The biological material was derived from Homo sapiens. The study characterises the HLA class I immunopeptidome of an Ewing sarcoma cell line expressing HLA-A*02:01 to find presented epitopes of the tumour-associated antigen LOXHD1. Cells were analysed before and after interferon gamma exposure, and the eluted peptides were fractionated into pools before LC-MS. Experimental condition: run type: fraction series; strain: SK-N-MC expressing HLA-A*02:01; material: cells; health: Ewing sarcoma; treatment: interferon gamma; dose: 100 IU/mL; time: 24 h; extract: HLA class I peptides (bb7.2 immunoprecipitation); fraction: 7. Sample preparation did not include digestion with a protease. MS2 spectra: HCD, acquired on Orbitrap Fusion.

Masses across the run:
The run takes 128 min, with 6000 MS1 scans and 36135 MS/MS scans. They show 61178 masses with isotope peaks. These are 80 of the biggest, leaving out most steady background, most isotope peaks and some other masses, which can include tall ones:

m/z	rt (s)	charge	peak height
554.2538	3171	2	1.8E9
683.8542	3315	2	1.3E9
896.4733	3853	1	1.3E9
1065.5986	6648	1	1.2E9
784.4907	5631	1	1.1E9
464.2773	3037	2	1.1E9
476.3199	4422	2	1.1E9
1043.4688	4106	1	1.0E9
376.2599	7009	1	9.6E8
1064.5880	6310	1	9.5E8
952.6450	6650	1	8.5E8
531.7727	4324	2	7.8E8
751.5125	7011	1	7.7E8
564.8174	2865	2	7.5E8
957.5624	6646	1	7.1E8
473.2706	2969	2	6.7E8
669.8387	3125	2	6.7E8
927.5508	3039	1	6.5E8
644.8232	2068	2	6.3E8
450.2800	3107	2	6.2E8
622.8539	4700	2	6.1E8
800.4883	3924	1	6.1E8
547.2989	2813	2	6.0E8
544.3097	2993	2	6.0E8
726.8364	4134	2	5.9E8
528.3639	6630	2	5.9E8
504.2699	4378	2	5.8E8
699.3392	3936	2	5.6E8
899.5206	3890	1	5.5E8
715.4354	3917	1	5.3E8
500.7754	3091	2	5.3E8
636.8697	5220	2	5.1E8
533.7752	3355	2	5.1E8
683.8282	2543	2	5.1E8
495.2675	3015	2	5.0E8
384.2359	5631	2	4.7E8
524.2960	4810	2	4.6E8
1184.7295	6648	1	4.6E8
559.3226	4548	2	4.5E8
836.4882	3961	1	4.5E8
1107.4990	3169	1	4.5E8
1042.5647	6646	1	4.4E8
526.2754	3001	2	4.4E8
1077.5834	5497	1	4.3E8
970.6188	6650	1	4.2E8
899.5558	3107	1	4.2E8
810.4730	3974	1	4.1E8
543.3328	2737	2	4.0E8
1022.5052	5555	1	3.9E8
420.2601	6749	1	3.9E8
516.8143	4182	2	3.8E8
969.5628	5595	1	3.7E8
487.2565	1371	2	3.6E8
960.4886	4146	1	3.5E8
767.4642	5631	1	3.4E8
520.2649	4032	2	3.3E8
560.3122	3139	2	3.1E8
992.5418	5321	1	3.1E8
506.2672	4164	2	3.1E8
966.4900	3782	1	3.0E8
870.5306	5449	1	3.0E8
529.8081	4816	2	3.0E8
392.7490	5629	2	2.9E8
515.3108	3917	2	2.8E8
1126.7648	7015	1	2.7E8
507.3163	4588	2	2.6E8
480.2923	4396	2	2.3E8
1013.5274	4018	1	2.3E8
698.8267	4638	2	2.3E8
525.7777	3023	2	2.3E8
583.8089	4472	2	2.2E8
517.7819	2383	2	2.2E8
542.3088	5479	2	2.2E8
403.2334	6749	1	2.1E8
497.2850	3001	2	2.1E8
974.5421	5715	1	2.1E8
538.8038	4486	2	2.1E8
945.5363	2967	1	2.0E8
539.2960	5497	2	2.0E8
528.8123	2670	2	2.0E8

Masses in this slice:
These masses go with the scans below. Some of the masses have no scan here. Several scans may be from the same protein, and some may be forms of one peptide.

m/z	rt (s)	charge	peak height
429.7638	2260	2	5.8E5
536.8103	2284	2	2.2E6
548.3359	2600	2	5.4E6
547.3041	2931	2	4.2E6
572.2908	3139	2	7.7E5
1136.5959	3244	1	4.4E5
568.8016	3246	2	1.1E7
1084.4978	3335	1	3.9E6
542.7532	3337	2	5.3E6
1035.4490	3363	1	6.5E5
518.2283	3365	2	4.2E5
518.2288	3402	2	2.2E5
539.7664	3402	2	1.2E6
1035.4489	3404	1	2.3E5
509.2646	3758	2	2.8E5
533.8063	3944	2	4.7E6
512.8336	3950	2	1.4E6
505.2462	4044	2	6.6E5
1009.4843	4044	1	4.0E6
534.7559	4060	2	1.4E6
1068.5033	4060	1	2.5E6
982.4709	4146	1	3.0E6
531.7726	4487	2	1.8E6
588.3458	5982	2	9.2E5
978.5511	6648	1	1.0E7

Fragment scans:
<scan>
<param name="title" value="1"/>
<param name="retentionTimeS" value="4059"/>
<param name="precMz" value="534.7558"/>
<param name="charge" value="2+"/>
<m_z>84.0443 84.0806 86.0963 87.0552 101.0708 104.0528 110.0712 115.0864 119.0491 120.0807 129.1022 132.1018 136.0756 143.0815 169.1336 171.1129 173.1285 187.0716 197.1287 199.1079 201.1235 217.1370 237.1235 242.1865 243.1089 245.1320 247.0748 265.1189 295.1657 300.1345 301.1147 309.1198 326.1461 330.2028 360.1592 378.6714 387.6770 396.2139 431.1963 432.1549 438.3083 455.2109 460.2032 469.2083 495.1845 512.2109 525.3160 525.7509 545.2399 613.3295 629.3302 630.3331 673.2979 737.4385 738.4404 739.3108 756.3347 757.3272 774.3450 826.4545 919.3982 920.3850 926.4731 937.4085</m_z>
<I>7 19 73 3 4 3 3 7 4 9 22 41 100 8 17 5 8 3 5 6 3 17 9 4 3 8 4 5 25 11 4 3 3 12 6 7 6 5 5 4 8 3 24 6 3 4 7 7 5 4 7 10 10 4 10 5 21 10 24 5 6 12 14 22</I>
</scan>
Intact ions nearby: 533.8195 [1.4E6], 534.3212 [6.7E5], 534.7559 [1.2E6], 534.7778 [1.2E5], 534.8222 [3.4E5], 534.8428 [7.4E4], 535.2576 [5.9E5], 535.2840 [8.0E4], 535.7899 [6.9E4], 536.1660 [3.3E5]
Candidate: IMDANQTYL (near certain)
From: FAS-associated factor 2 (FAF2, Q96CS3)
Fragment matches: 84.04 Q-NH3 immonium | 86.10 L/I immonium | 87.06 N immonium | 101.07 Q immonium | 104.05 M immonium | 132.10 y1+ | 136.08 Y immonium | 187.07 DA internal | 217.14 a2+ | 237.12 TY-CO internal | 243.11 NQ internal | 245.13 b2+ | 247.07 MD internal | 265.12 TY internal | 295.17 y2+ | 301.11 DAN internal | 360.16 b3+ | 396.21 y3+ | 431.20 b4+ | 432.15 MDAN internal | 525.75 parent-H2O++ | 545.24 b5+ | 673.30 b6+ | 756.33 b7-H2O+ | 774.35 b7+ | 919.40 b8-H2O+ | 920.39 b8-NH3+ | 937.41 b8+

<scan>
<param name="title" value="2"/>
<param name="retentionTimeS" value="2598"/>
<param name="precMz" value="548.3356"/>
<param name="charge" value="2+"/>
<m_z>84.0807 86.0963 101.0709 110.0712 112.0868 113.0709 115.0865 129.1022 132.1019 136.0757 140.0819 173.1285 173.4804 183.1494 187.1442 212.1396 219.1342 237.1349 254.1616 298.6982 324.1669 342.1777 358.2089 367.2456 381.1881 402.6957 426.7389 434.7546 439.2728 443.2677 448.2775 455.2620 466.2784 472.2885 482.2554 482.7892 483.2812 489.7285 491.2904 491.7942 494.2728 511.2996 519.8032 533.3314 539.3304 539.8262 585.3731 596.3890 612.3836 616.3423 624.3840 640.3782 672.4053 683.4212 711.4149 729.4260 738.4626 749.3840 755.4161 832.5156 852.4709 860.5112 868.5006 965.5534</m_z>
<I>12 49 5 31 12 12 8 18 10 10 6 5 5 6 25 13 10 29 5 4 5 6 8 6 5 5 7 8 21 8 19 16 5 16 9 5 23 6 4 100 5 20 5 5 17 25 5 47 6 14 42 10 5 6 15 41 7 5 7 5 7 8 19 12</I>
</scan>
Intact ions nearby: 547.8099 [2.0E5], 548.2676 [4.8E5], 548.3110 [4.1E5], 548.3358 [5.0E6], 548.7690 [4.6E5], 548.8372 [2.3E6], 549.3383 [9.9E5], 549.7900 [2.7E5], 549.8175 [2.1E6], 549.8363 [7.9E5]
Candidate: LPRGSIPRSL (near certain)
From: DNA replication licensing factor MCM6 (MCM6, Q14566)
Fragment matches: 86.10 L/I immonium | 112.09 R-NH3 immonium | 132.10 y1+ | 183.15 a2+ | 219.13 y2+ | 254.16 PR internal | 358.21 y3-NH3+ | 367.25 b3+ | 434.75 y8-NH3++ | 439.27 b8++ | 443.27 y8++ | 455.26 y4-NH3+ | 472.29 y4+ | 482.79 b9++ | 483.28 y9-NH3++ | 491.79 y9++ | 494.27 b5-NH3+ | 511.30 b5+ | 539.33 parent-H2O++ | 539.83 parent-NH3++ | 585.37 y5+ | 596.39 a6+ | 624.38 b6+ | 672.41 y6+ | 711.41 y7-H2O+ | 729.43 y7+ | 860.51 b8-NH3+ | 868.50 y8-NH3+ | 965.55 y9-NH3+

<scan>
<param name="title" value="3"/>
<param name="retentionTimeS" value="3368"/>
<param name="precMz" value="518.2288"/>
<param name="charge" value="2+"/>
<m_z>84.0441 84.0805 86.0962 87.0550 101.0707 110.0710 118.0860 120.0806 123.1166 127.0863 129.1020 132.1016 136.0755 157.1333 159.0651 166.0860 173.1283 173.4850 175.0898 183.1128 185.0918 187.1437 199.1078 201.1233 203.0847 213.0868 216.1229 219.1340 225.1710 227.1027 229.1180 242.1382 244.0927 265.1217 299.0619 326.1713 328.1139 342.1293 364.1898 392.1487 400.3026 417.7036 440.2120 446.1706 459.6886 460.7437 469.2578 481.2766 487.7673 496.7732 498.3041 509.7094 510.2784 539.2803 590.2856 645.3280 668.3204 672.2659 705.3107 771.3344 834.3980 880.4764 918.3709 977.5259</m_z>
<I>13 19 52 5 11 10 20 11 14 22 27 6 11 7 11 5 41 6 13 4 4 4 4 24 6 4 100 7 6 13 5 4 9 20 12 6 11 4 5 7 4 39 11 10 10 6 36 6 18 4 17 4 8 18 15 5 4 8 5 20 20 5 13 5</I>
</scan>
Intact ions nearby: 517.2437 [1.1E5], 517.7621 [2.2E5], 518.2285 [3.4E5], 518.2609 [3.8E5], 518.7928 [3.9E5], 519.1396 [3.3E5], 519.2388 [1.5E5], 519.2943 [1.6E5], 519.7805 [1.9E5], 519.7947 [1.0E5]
Candidate: AMQDPEVM(ox)V (near certain)
From: Putative protein FAM10A5 (ST13P5, Q8NFI4) (or a close relative)
Fragment matches: 84.04 E-H2O immonium | 101.07 Q immonium | 118.09 y1+ | 175.09 a2+ | 201.12 y2-CH4SO+ | 203.08 b2+ | 265.12 y2+ | 364.19 y3+ | 446.17 b4+ | 509.71 parent-NH3++ | 590.29 y5+ | 672.27 b6+ | 705.31 y6+ | 771.33 b7+ | 918.37 b8+

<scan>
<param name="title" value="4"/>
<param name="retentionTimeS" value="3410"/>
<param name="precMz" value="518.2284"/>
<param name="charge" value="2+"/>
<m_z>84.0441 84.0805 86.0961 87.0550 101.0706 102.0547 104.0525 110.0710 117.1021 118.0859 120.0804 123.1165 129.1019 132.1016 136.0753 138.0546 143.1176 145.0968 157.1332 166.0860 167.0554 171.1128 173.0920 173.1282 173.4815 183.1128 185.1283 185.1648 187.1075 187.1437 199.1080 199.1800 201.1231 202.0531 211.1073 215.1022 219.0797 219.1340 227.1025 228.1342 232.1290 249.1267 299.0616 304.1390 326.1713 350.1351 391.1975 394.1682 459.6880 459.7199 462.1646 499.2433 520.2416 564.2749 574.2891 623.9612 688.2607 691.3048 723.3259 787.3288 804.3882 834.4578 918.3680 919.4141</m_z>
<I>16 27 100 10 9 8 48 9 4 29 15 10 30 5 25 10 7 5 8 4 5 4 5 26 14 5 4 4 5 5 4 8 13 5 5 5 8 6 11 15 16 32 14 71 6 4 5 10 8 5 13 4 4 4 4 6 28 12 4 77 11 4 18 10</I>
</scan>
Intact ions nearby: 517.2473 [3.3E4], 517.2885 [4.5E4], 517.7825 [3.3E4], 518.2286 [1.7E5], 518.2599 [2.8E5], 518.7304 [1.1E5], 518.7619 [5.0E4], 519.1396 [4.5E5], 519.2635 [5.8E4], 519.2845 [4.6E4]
Candidate: AM(ox)QDPEVMV (near certain)
From: Putative protein FAM10A5 (ST13P5, Q8NFI4) (or a close relative)
Fragment matches: 84.04 E-H2O immonium | 101.07 Q immonium | 102.05 E immonium | 104.05 M immonium | 118.09 y1+ | 219.08 b2+ | 249.13 y2+ | 326.17 PEV internal | 462.16 b4+ | 574.29 y5+ | 688.26 b6+ | 723.33 b7-CH4SO+ | 787.33 b7+ | 918.37 b8+

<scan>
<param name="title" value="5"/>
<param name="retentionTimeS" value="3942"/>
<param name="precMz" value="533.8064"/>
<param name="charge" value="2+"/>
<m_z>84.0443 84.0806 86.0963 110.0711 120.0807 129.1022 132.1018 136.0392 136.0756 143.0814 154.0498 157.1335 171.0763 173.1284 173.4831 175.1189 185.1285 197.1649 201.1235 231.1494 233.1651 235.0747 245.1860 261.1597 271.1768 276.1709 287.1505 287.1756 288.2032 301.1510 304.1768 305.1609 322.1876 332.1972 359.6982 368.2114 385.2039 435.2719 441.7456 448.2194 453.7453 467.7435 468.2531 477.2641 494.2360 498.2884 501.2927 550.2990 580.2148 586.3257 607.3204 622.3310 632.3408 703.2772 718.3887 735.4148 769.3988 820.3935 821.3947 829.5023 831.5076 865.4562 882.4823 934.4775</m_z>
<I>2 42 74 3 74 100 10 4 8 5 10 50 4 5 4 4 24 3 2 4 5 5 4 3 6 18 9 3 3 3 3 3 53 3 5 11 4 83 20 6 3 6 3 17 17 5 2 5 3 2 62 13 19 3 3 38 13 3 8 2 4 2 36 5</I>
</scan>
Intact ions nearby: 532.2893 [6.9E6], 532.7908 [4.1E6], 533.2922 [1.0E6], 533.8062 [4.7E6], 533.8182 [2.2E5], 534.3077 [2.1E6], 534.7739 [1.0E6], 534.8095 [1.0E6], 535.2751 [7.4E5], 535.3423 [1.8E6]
Candidate: ALFKGDFRI (near certain)
From: Pecanex-like protein 1 (PCNX1, Q96RV3) (or a close relative)
Fragment matches: 84.08 K-NH3 immonium | 86.10 L/I immonium | 120.08 F immonium | 132.10 y1+ | 157.13 a2+ | 185.13 b2+ | 233.17 LF-CO internal | 261.16 LF internal | 271.18 y2-NH3+ | 276.17 FK internal | 288.20 y2+ | 301.15 KGD internal | 304.18 FR internal | 332.20 b3+ | 359.70 y6-NH3++ | 368.21 y6++ | 435.27 y3+ | 441.75 y7++ | 448.22 FKGD internal | 498.29 y8++ | 550.30 y4+ | 607.32 y5+ | 632.34 b6+ | 718.39 y6-NH3+ | 735.41 y6+ | 865.46 y7-NH3+ | 882.48 y7+

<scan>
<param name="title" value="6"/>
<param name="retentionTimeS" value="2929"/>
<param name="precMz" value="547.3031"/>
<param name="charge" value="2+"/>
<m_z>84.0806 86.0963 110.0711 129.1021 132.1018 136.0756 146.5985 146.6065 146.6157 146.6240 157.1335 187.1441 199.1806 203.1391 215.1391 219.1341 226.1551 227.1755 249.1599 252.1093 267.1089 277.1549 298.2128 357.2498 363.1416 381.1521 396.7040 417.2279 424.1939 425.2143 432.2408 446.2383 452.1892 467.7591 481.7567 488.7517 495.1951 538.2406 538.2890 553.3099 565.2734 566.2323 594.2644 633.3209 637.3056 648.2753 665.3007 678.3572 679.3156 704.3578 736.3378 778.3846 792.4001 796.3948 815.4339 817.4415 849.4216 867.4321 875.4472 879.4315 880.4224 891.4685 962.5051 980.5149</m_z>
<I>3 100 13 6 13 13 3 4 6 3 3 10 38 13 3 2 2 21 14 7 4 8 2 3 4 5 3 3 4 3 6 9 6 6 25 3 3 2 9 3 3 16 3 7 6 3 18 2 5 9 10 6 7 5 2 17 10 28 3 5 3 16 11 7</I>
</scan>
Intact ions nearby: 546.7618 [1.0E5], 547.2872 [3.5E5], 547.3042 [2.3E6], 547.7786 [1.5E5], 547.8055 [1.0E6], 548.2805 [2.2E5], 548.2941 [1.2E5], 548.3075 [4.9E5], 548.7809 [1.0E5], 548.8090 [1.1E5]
Candidate: ILANEHNVAL (near certain)
From: Importin-5 (IPO5, O00410)
Fragment matches: 86.10 L/I immonium | 110.07 H immonium | 132.10 y1+ | 199.18 a2+ | 203.14 y2+ | 227.18 b2+ | 252.11 HN internal | 267.11 EH internal | 277.15 y5++ | 298.21 b3+ | 363.14 NEH-H2O internal | 381.15 NEH internal | 396.70 b7++ | 425.21 y8-H2O++ | 446.24 b8++ | 452.19 ANEH internal | 481.76 b9++ | 495.20 NEHN internal | 553.31 y5+ | 678.36 b6+ | 778.38 y7-H2O+ | 792.40 b7+ | 796.39 y7+ | 849.42 y8-H2O+ | 867.43 y8+ | 891.47 b8+ | 962.51 b9+ | 980.51 y9+

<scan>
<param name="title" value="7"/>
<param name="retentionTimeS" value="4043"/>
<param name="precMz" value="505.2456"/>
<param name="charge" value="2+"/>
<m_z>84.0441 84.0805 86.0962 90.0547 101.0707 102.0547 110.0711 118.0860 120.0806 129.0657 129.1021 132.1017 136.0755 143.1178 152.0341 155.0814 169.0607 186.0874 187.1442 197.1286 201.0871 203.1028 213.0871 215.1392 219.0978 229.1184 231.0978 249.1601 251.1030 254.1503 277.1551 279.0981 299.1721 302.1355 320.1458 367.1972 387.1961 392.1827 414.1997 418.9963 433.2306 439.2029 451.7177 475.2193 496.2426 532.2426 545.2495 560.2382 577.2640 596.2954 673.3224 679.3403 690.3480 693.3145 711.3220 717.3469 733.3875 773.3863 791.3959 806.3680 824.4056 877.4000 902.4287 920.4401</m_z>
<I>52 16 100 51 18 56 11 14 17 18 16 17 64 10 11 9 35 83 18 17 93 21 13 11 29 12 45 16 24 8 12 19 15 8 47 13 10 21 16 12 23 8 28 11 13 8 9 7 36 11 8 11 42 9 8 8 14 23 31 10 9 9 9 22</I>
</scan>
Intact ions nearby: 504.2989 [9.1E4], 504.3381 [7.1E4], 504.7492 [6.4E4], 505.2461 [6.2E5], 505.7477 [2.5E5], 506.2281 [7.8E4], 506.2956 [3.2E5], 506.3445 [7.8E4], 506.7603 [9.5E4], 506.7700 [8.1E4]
Candidate: GQIDYLTEA (near certain)
From: Apoptotic protease-activating factor 1 (APAF1, O14727)
Fragment matches: 84.04 E-H2O immonium | 86.10 L/I immonium | 90.05 y1+ | 101.07 Q immonium | 102.05 E immonium | 136.08 Y immonium | 169.06 b2-NH3+ | 186.09 b2+ | 187.14 LT-CO internal | 197.13 LT-H2O internal | 201.09 y2-H2O+ | 203.10 TE-CO internal | 213.09 TE-H2O internal | 215.14 LT internal | 219.10 y2+ | 229.12 ID internal | 231.10 TE internal | 249.16 YL-CO internal | 251.10 DY-CO internal | 277.16 YL internal | 279.10 DY internal | 299.17 b3+ | 302.14 y3-H2O+ | 320.15 y3+ | 392.18 IDY internal | 414.20 b4+ | 433.23 y4+ | 496.24 parent-H2O++ | 560.24 b5-NH3+ | 577.26 b5+ | 596.30 y5+ | 673.32 b6-NH3+ | 690.35 b6+ | 693.31 y6-H2O+ | 711.32 y6+ | 773.39 b7-H2O+ | 791.40 b7+ | 824.41 y7+ | 902.43 b8-H2O+ | 920.44 b8+

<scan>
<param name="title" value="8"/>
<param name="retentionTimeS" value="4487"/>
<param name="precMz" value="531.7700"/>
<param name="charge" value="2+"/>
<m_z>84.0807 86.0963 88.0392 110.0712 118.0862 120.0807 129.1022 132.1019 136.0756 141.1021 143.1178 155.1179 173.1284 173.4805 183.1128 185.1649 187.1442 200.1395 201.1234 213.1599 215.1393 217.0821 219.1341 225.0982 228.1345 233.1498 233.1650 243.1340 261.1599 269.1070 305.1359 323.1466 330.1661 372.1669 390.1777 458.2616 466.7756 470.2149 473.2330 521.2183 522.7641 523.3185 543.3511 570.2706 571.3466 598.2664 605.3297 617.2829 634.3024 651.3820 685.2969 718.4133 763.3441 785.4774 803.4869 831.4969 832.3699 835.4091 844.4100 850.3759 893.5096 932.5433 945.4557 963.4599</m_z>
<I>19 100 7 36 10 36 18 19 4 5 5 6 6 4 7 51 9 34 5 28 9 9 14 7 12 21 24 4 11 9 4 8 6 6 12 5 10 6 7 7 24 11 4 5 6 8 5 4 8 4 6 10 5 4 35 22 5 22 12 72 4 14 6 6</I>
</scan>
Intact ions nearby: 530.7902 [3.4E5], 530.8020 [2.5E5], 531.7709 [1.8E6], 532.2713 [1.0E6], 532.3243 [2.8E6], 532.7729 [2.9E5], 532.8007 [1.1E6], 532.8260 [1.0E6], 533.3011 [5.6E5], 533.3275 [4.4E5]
Candidate: VLSEIMHSF (near certain)
From: Importin-5 (IPO5, O00410)
Fragment matches: 86.10 L/I immonium | 110.07 H immonium | 120.08 F immonium | 173.13 LS-CO internal | 183.11 LS-H2O internal | 185.16 a2+ | 201.12 LS internal | 213.16 b2+ | 215.14 EI-CO internal | 217.08 SE internal | 225.10 HS internal | 243.13 EI internal | 269.11 MH internal | 330.17 LSE internal | 372.17 y3-H2O+ | 390.18 y3+ | 473.23 y8-H2O++ | 521.22 y4+ | 522.76 parent-H2O++ | 634.30 y5+ | 763.34 y6+ | 832.37 y7-H2O+ | 850.38 y7+ | 945.46 y8-H2O+ | 963.46 y8+

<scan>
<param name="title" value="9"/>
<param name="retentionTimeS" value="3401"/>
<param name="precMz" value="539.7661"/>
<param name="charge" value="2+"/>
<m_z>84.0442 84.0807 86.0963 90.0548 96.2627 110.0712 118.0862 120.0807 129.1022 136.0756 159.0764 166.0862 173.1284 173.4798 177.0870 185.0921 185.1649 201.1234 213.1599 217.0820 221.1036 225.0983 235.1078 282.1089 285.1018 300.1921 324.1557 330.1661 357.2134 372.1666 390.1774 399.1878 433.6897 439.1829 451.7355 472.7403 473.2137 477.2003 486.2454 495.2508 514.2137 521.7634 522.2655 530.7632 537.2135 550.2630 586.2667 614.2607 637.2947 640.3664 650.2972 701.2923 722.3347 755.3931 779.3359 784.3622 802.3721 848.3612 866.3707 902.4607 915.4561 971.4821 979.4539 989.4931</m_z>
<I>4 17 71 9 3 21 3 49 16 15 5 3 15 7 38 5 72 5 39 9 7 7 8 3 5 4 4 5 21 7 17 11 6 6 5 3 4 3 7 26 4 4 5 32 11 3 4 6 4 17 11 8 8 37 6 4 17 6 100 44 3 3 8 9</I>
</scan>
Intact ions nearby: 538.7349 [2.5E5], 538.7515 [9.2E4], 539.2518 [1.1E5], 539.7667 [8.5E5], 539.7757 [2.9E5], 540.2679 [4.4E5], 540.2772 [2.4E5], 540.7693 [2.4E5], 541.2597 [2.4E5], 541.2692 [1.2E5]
Against scan 8, the neutral mass is about 15.99 Da heavier. The peaks in common include scan 8's b2+ and y3+. Moved by the same mass: scan 8's y4+ to 537.21, y5+ to 650.30, y6+ to 779.34, y7+ to 866.37, y8+ to 979.45.
Candidate: VLSEIM(ox)HSF (near certain)
From: Importin-5 (IPO5, O00410)
Fragment matches: 84.04 E-H2O immonium | 86.10 L/I immonium | 110.07 H immonium | 120.08 F immonium | 166.09 y1+ | 173.13 LS-CO internal | 185.16 a2+ | 201.12 LS internal | 213.16 b2+ | 217.08 SE internal | 225.10 HS internal | 235.11 y2-H2O+ | 285.10 M(ox)H internal | 300.19 b3+ | 330.17 LSE internal | 372.17 y3-H2O+ | 390.18 y3+ | 433.69 y7++ | 473.21 y4-CH4SO+ | 477.20 SEIM(ox) internal | 530.76 parent-H2O++ | 537.21 y4+ | 650.30 y5+ | 779.34 y6+ | 802.37 y7-CH4SO+ | 848.36 y7-H2O+ | 866.37 y7+ | 915.46 y8-CH4SO+ | 979.45 y8+
Probable co-eluting peptide: KLDPSVDFSA (2+), giving 90.05 y1+ | 177.09 y2+ | 324.16 y3+ | 357.21 b3+ | 439.18 y4+ | 640.37 b6+ | 722.33 y7+ | 755.39 b7+ | 902.46 b8+ | 989.49 b9+

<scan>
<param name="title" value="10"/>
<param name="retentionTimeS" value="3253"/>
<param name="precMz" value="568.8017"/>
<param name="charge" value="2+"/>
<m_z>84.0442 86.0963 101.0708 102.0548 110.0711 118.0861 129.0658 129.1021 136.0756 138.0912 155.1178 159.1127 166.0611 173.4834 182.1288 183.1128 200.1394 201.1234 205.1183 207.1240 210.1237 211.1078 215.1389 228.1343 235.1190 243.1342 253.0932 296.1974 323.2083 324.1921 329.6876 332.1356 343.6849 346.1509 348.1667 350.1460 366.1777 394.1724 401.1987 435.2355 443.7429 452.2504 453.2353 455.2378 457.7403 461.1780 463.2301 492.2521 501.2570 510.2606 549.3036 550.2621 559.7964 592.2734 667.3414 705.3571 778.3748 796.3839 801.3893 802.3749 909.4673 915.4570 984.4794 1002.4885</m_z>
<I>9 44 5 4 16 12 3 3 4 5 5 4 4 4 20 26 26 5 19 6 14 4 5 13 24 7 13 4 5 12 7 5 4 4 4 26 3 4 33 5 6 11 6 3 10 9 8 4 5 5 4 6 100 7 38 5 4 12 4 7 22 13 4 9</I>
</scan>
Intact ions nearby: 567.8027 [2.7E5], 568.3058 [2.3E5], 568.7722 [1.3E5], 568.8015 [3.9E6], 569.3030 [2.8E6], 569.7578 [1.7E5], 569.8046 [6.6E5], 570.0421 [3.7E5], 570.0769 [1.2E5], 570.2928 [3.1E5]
Candidate: QVIEPHDISV (near certain)
From: Protein virilizer homolog (VIRMA, Q69YN4)
Fragment matches: 84.04 E-H2O immonium | 86.10 L/I immonium | 101.07 a1+ | 102.05 E immonium | 110.07 H immonium | 118.09 y1+ | 183.11 IS-H2O internal | 200.14 a2+ | 201.12 IS internal | 205.12 y2+ | 207.12 PH-CO internal | 210.12 b2-H2O+ | 211.11 b2-NH3+ | 215.14 IE-CO internal | 228.13 b2+ | 235.12 PH internal | 243.13 IE internal | 253.09 HD internal | 323.21 b3-H2O+ | 324.19 b3-NH3+ | 343.68 b6-H2O++ | 350.15 PHD internal | 366.18 HDI internal | 401.20 b7-H2O++ | 452.25 b4-H2O+ | 453.24 b4-NH3+ | 455.24 y8++ | 457.74 b8-H2O++ | 463.23 PHDI internal | 501.26 b9-H2O++ | 510.26 b9++ | 549.30 b5-H2O+ | 550.26 PHDIS internal | 559.80 parent-H2O++ | 667.34 y6+ | 778.37 y7-H2O+ | 796.38 y7+ | 801.39 b7-H2O+ | 802.37 b7-NH3+ | 909.47 y8+ | 915.46 b8-NH3+ | 1002.49 b9-NH3+

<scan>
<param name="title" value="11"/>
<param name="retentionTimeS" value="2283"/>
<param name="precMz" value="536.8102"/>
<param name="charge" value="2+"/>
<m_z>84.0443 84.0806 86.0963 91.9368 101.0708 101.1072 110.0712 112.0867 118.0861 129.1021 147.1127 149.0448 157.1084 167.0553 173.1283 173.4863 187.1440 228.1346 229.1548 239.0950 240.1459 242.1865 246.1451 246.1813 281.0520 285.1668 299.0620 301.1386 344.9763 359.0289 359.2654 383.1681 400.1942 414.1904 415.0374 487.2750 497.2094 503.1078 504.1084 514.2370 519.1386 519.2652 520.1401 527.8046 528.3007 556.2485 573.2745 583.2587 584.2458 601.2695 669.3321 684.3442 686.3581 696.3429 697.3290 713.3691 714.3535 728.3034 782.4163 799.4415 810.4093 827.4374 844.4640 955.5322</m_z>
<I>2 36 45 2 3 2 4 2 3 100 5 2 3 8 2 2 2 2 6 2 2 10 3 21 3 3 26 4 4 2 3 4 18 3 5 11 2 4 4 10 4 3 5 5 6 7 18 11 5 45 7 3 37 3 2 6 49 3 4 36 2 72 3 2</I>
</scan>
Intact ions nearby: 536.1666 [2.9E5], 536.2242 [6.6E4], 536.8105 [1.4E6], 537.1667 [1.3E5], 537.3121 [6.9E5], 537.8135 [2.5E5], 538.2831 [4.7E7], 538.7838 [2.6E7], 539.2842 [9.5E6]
Candidate: RQDNSILKV (near certain)
From: Early estrogen-induced gene 1 protein (EEIG1, Q5T9C2) (or a close relative)
Fragment matches: 84.04 Q-NH3 immonium | 84.08 K-NH3 immonium | 86.10 L/I immonium | 101.07 Q immonium | 101.11 K immonium | 112.09 R-NH3 immonium | 118.09 y1+ | 229.15 y2-NH3+ | 242.19 LK internal | 246.18 y2+ | 285.17 b2+ | 301.14 b5++ | 359.27 y3+ | 383.17 b3-NH3+ | 400.19 b3+ | 497.21 b4-NH3+ | 514.24 b4+ | 527.80 parent-H2O++ | 528.30 parent-NH3++ | 573.27 a5+ | 583.26 b5-H2O+ | 584.25 b5-NH3+ | 601.27 b5+ | 686.36 a6+ | 696.34 b6-H2O+ | 697.33 b6-NH3+ | 714.35 b6+ | 799.44 a7+ | 810.41 b7-NH3+ | 827.44 b7+ | 955.53 b8+

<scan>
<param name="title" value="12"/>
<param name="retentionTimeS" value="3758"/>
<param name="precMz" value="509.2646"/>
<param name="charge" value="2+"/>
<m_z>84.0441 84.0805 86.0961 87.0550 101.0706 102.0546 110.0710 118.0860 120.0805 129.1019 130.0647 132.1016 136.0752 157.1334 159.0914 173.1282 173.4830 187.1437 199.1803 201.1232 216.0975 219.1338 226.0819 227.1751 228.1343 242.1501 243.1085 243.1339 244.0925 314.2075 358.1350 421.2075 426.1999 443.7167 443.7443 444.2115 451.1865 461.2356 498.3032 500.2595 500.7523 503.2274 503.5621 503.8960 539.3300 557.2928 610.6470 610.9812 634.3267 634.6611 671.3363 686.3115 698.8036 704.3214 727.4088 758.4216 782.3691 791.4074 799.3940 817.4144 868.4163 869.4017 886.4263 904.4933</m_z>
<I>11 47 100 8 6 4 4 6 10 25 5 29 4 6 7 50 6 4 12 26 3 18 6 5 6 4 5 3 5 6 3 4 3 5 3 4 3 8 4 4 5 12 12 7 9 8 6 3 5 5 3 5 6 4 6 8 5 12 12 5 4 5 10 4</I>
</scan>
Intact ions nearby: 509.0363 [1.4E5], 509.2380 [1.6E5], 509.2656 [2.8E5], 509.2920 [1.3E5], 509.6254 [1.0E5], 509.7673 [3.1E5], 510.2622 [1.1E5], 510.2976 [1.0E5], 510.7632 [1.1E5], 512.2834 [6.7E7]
Candidate: SLINENQSL (near certain)
From: CASP8-associated protein 2 (CASP8AP2, Q9UKL3)
Fragment matches: 84.04 E-H2O immonium | 86.10 L/I immonium | 87.06 N immonium | 101.07 Q immonium | 102.05 E immonium | 132.10 y1+ | 173.13 a2+ | 199.18 LI-CO internal | 201.12 b2+ | 216.10 QS internal | 219.13 y2+ | 226.08 NE-H2O internal | 227.18 LI internal | 228.13 IN internal | 243.11 NQ internal | 244.09 NE internal | 314.21 b3+ | 358.14 NEN internal | 444.21 y4-NH3+ | 461.24 y4+ | 500.26 parent-H2O++ | 500.75 parent-NH3++ | 557.29 b5+ | 671.34 b6+ | 686.31 y6-H2O+ | 704.32 y6+ | 782.37 b7-NH3+ | 799.39 b7+ | 868.42 b8-H2O+ | 869.40 b8-NH3+ | 886.43 b8+

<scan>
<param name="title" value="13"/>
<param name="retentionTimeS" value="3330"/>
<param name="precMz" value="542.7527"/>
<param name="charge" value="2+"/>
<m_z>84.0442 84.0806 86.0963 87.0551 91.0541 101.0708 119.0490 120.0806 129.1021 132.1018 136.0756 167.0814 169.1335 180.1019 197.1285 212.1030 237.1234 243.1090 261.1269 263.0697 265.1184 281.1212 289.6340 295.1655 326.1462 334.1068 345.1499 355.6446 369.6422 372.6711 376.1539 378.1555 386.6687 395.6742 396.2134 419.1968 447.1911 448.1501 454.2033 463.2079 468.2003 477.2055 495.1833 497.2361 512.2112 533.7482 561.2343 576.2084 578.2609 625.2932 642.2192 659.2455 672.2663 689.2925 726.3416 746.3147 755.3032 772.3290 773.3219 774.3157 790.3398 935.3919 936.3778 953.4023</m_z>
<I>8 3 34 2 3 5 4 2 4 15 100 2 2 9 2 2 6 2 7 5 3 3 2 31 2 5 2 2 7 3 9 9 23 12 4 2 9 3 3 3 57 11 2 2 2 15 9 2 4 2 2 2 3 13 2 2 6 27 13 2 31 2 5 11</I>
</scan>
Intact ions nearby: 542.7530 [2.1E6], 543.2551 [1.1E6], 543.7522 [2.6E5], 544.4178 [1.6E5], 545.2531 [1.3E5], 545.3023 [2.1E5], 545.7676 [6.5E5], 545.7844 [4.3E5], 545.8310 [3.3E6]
Compared with scan 1, the neutral mass is about 15.99 Da heavier. The peaks in common include that scan's y1+, y2+ and y3+. Moved by the same mass: that scan's b2+ to 261.13, b3+ to 376.15, b4+ to 447.19, b5+ to 561.23, b6+ to 689.29.
Candidate: IM(ox)DANQTYL (near certain)
From: FAS-associated factor 2 (FAF2, Q96CS3)
Fragment matches: 84.04 Q-NH3 immonium | 86.10 L/I immonium | 87.06 N immonium | 101.07 Q immonium | 132.10 y1+ | 136.08 Y immonium | 197.13 b2-CH4SO+ | 237.12 TY-CO internal | 243.11 NQ internal | 261.13 b2+ | 263.07 M(ox)D internal | 265.12 TY internal | 295.17 y2+ | 334.11 M(ox)DA internal | 376.15 b3+ | 396.21 y3+ | 419.20 a4+ | 447.19 b4+ | 448.15 M(ox)DAN internal | 497.24 b5-CH4SO+ | 533.75 parent-H2O++ | 561.23 b5+ | 625.29 b6-CH4SO+ | 672.27 b6-NH3+ | 689.29 b6+ | 726.34 b7-CH4SO+ | 772.33 b7-H2O+ | 790.34 b7+ | 935.39 b8-H2O+ | 936.38 b8-NH3+ | 953.40 b8+

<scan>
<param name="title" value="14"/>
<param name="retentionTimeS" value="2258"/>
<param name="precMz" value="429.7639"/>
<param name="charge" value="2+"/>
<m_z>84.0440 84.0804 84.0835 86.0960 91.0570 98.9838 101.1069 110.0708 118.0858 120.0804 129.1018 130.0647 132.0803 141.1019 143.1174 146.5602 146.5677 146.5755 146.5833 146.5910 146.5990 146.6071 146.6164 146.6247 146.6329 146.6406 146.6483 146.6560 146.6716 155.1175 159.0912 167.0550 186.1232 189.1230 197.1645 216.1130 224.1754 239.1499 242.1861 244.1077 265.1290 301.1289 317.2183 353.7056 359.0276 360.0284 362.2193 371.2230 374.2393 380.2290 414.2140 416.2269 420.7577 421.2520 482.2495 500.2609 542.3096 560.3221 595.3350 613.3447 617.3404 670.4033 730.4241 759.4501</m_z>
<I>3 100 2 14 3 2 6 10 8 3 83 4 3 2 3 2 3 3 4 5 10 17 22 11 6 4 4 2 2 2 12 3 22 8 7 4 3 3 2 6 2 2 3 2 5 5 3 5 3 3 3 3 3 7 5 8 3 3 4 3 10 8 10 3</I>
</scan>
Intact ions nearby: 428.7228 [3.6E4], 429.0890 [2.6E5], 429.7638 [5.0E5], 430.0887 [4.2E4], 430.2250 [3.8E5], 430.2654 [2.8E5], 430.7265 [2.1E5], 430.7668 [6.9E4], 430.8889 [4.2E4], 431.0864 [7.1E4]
Candidate: KLGWGKAV (near certain)
From: U2 snRNP-associated SURP motif-containing protein (U2SURP, O15042)
Fragment matches: 84.08 K-NH3 immonium | 86.10 L/I immonium | 101.11 a1+ | 118.09 y1+ | 159.09 W immonium | 189.12 y2+ | 224.18 b2-H2O+ | 242.19 b2+ | 301.13 GWG internal | 317.22 y3+ | 362.22 b7-H2O++ | 371.22 b7++ | 374.24 y4+ | 414.21 LGWG internal | 420.76 parent-H2O++ | 421.25 parent-NH3++ | 542.31 b5+ | 560.32 y5+ | 617.34 y6+ | 670.40 b6+ | 730.42 y7+

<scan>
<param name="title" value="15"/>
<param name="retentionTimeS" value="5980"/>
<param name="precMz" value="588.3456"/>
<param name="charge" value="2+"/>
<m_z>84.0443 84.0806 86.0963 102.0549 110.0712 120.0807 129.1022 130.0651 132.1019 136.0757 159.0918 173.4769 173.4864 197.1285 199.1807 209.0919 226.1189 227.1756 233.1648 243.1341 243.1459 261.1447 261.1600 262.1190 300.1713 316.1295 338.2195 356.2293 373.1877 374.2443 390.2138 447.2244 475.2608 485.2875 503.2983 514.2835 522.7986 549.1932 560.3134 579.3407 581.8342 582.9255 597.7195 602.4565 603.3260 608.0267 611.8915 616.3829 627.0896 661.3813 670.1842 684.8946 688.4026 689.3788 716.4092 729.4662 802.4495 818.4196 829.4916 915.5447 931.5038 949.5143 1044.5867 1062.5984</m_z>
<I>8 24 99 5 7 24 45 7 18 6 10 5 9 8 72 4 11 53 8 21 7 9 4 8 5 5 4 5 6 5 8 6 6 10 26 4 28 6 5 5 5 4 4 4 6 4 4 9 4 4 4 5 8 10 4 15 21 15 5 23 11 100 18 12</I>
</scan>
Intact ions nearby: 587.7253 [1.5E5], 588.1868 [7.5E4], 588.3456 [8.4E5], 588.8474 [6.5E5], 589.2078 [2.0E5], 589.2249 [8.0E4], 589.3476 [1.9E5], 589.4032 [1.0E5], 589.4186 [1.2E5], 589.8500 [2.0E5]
Candidate: ILFNKLWEL (near certain)
From: Pecanex-like protein 1 (PCNX1, Q96RV3)
Fragment matches: 84.04 E-H2O immonium | 84.08 K-NH3 immonium | 86.10 L/I immonium | 102.05 E immonium | 120.08 F immonium | 132.10 y1+ | 159.09 W immonium | 199.18 a2+ | 227.18 b2+ | 233.16 LF-CO internal | 243.13 y2-H2O+ | 243.15 NK internal | 261.14 y2+ | 261.16 LF internal | 262.12 FN internal | 300.17 LW internal | 316.13 WE internal | 356.23 b3-H2O+ | 374.24 b3+ | 390.21 FNK internal | 447.22 y3+ | 475.26 y7++ | 503.30 LFNK internal | 514.28 b8-NH3++ | 522.80 b8++ | 560.31 y4+ | 579.34 parent-H2O++ | 616.38 b5+ | 688.40 y5+ | 729.47 b6+ | 802.45 y6+ | 915.54 b7+ | 931.50 y7-H2O+ | 949.51 y7+ | 1044.59 b8+ | 1062.60 y8+

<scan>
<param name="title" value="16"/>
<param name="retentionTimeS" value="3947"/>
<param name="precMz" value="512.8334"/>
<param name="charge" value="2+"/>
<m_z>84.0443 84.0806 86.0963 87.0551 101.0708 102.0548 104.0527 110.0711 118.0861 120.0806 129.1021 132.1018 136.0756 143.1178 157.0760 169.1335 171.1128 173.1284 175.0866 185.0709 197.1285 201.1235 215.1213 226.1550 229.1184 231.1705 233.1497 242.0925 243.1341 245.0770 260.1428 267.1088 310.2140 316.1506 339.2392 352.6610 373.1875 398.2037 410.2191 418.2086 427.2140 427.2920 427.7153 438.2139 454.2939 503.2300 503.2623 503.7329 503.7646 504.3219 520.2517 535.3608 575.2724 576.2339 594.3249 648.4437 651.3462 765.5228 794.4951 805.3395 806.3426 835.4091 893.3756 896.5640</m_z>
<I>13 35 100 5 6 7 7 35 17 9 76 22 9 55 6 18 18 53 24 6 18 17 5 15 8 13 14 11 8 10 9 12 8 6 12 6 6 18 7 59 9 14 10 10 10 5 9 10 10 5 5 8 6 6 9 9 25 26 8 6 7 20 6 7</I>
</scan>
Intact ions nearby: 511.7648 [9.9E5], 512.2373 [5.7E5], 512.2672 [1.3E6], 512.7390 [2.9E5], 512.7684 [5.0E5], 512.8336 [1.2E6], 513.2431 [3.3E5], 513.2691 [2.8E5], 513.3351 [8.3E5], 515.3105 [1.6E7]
Candidate: KMPKIPVLV (near certain)
From: TRPM8 channel-associated factor 1 (TCAF1, Q9Y4C2)
Fragment matches: 84.08 K-NH3 immonium | 86.10 L/I immonium | 104.05 M immonium | 118.09 y1+ | 231.17 y2+ | 260.14 b2+ | 310.21 IPV internal | 339.24 PKI internal | 427.29 y4+ | 454.29 b8++ | 504.32 parent-NH3++ | 535.36 PKIPV internal | 648.44 PKIPVL internal | 765.52 y7+ | 794.50 b7+ | 896.56 y8+

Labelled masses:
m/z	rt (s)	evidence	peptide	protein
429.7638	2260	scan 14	KLGWGKAV	U2SURP
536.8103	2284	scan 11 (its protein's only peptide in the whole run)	RQDNSILKV	EEIG1 (or a close relative) (rests on one peptide)
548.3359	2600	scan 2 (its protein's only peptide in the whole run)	LPRGSIPRSL	MCM6 (rests on one peptide)
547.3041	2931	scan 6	ILANEHNVAL	IPO5
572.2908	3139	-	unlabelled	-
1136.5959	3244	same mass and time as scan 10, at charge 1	QVIEPHDISV	VIRMA
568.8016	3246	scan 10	QVIEPHDISV	VIRMA
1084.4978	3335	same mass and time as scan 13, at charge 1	IM(ox)DANQTYL	FAF2
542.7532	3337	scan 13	IM(ox)DANQTYL	FAF2
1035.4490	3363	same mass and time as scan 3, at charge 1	AMQDPEVM(ox)V	ST13P5 (or a close relative)
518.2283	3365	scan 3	AMQDPEVM(ox)V	ST13P5 (or a close relative)
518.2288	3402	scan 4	AM(ox)QDPEVMV	ST13P5 (or a close relative)
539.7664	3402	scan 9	VLSEIM(ox)HSF	IPO5
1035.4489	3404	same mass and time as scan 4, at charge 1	AM(ox)QDPEVMV	ST13P5 (or a close relative)
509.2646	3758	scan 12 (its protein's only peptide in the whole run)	SLINENQSL	CASP8AP2 (rests on one peptide)
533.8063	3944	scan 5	ALFKGDFRI	PCNX1 (or a close relative)
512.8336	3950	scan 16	KMPKIPVLV	TCAF1
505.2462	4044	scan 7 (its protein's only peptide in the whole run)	GQIDYLTEA	APAF1 (rests on one peptide)
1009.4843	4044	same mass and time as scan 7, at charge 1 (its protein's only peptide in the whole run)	GQIDYLTEA	APAF1 (rests on one peptide)
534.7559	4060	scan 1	IMDANQTYL	FAF2
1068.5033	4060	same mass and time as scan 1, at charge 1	IMDANQTYL	FAF2
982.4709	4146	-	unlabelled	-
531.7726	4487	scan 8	VLSEIMHSF	IPO5
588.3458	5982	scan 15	ILFNKLWEL	PCNX1
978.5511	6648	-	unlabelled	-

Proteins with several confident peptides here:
- Scans 5 and 15: 2 peptides of Pecanex-like protein 1 (PCNX1, Q96RV3). These scans cover residues 1442-1450 and 1824-1832 of its 2341 residues. 1 of the peptides could also come from a close relative.
- Scans 6, 8 and 9: 2 peptides of Importin-5 (IPO5, O00410). These scans cover residues 201-210 and 765-773 of its 1097 residues.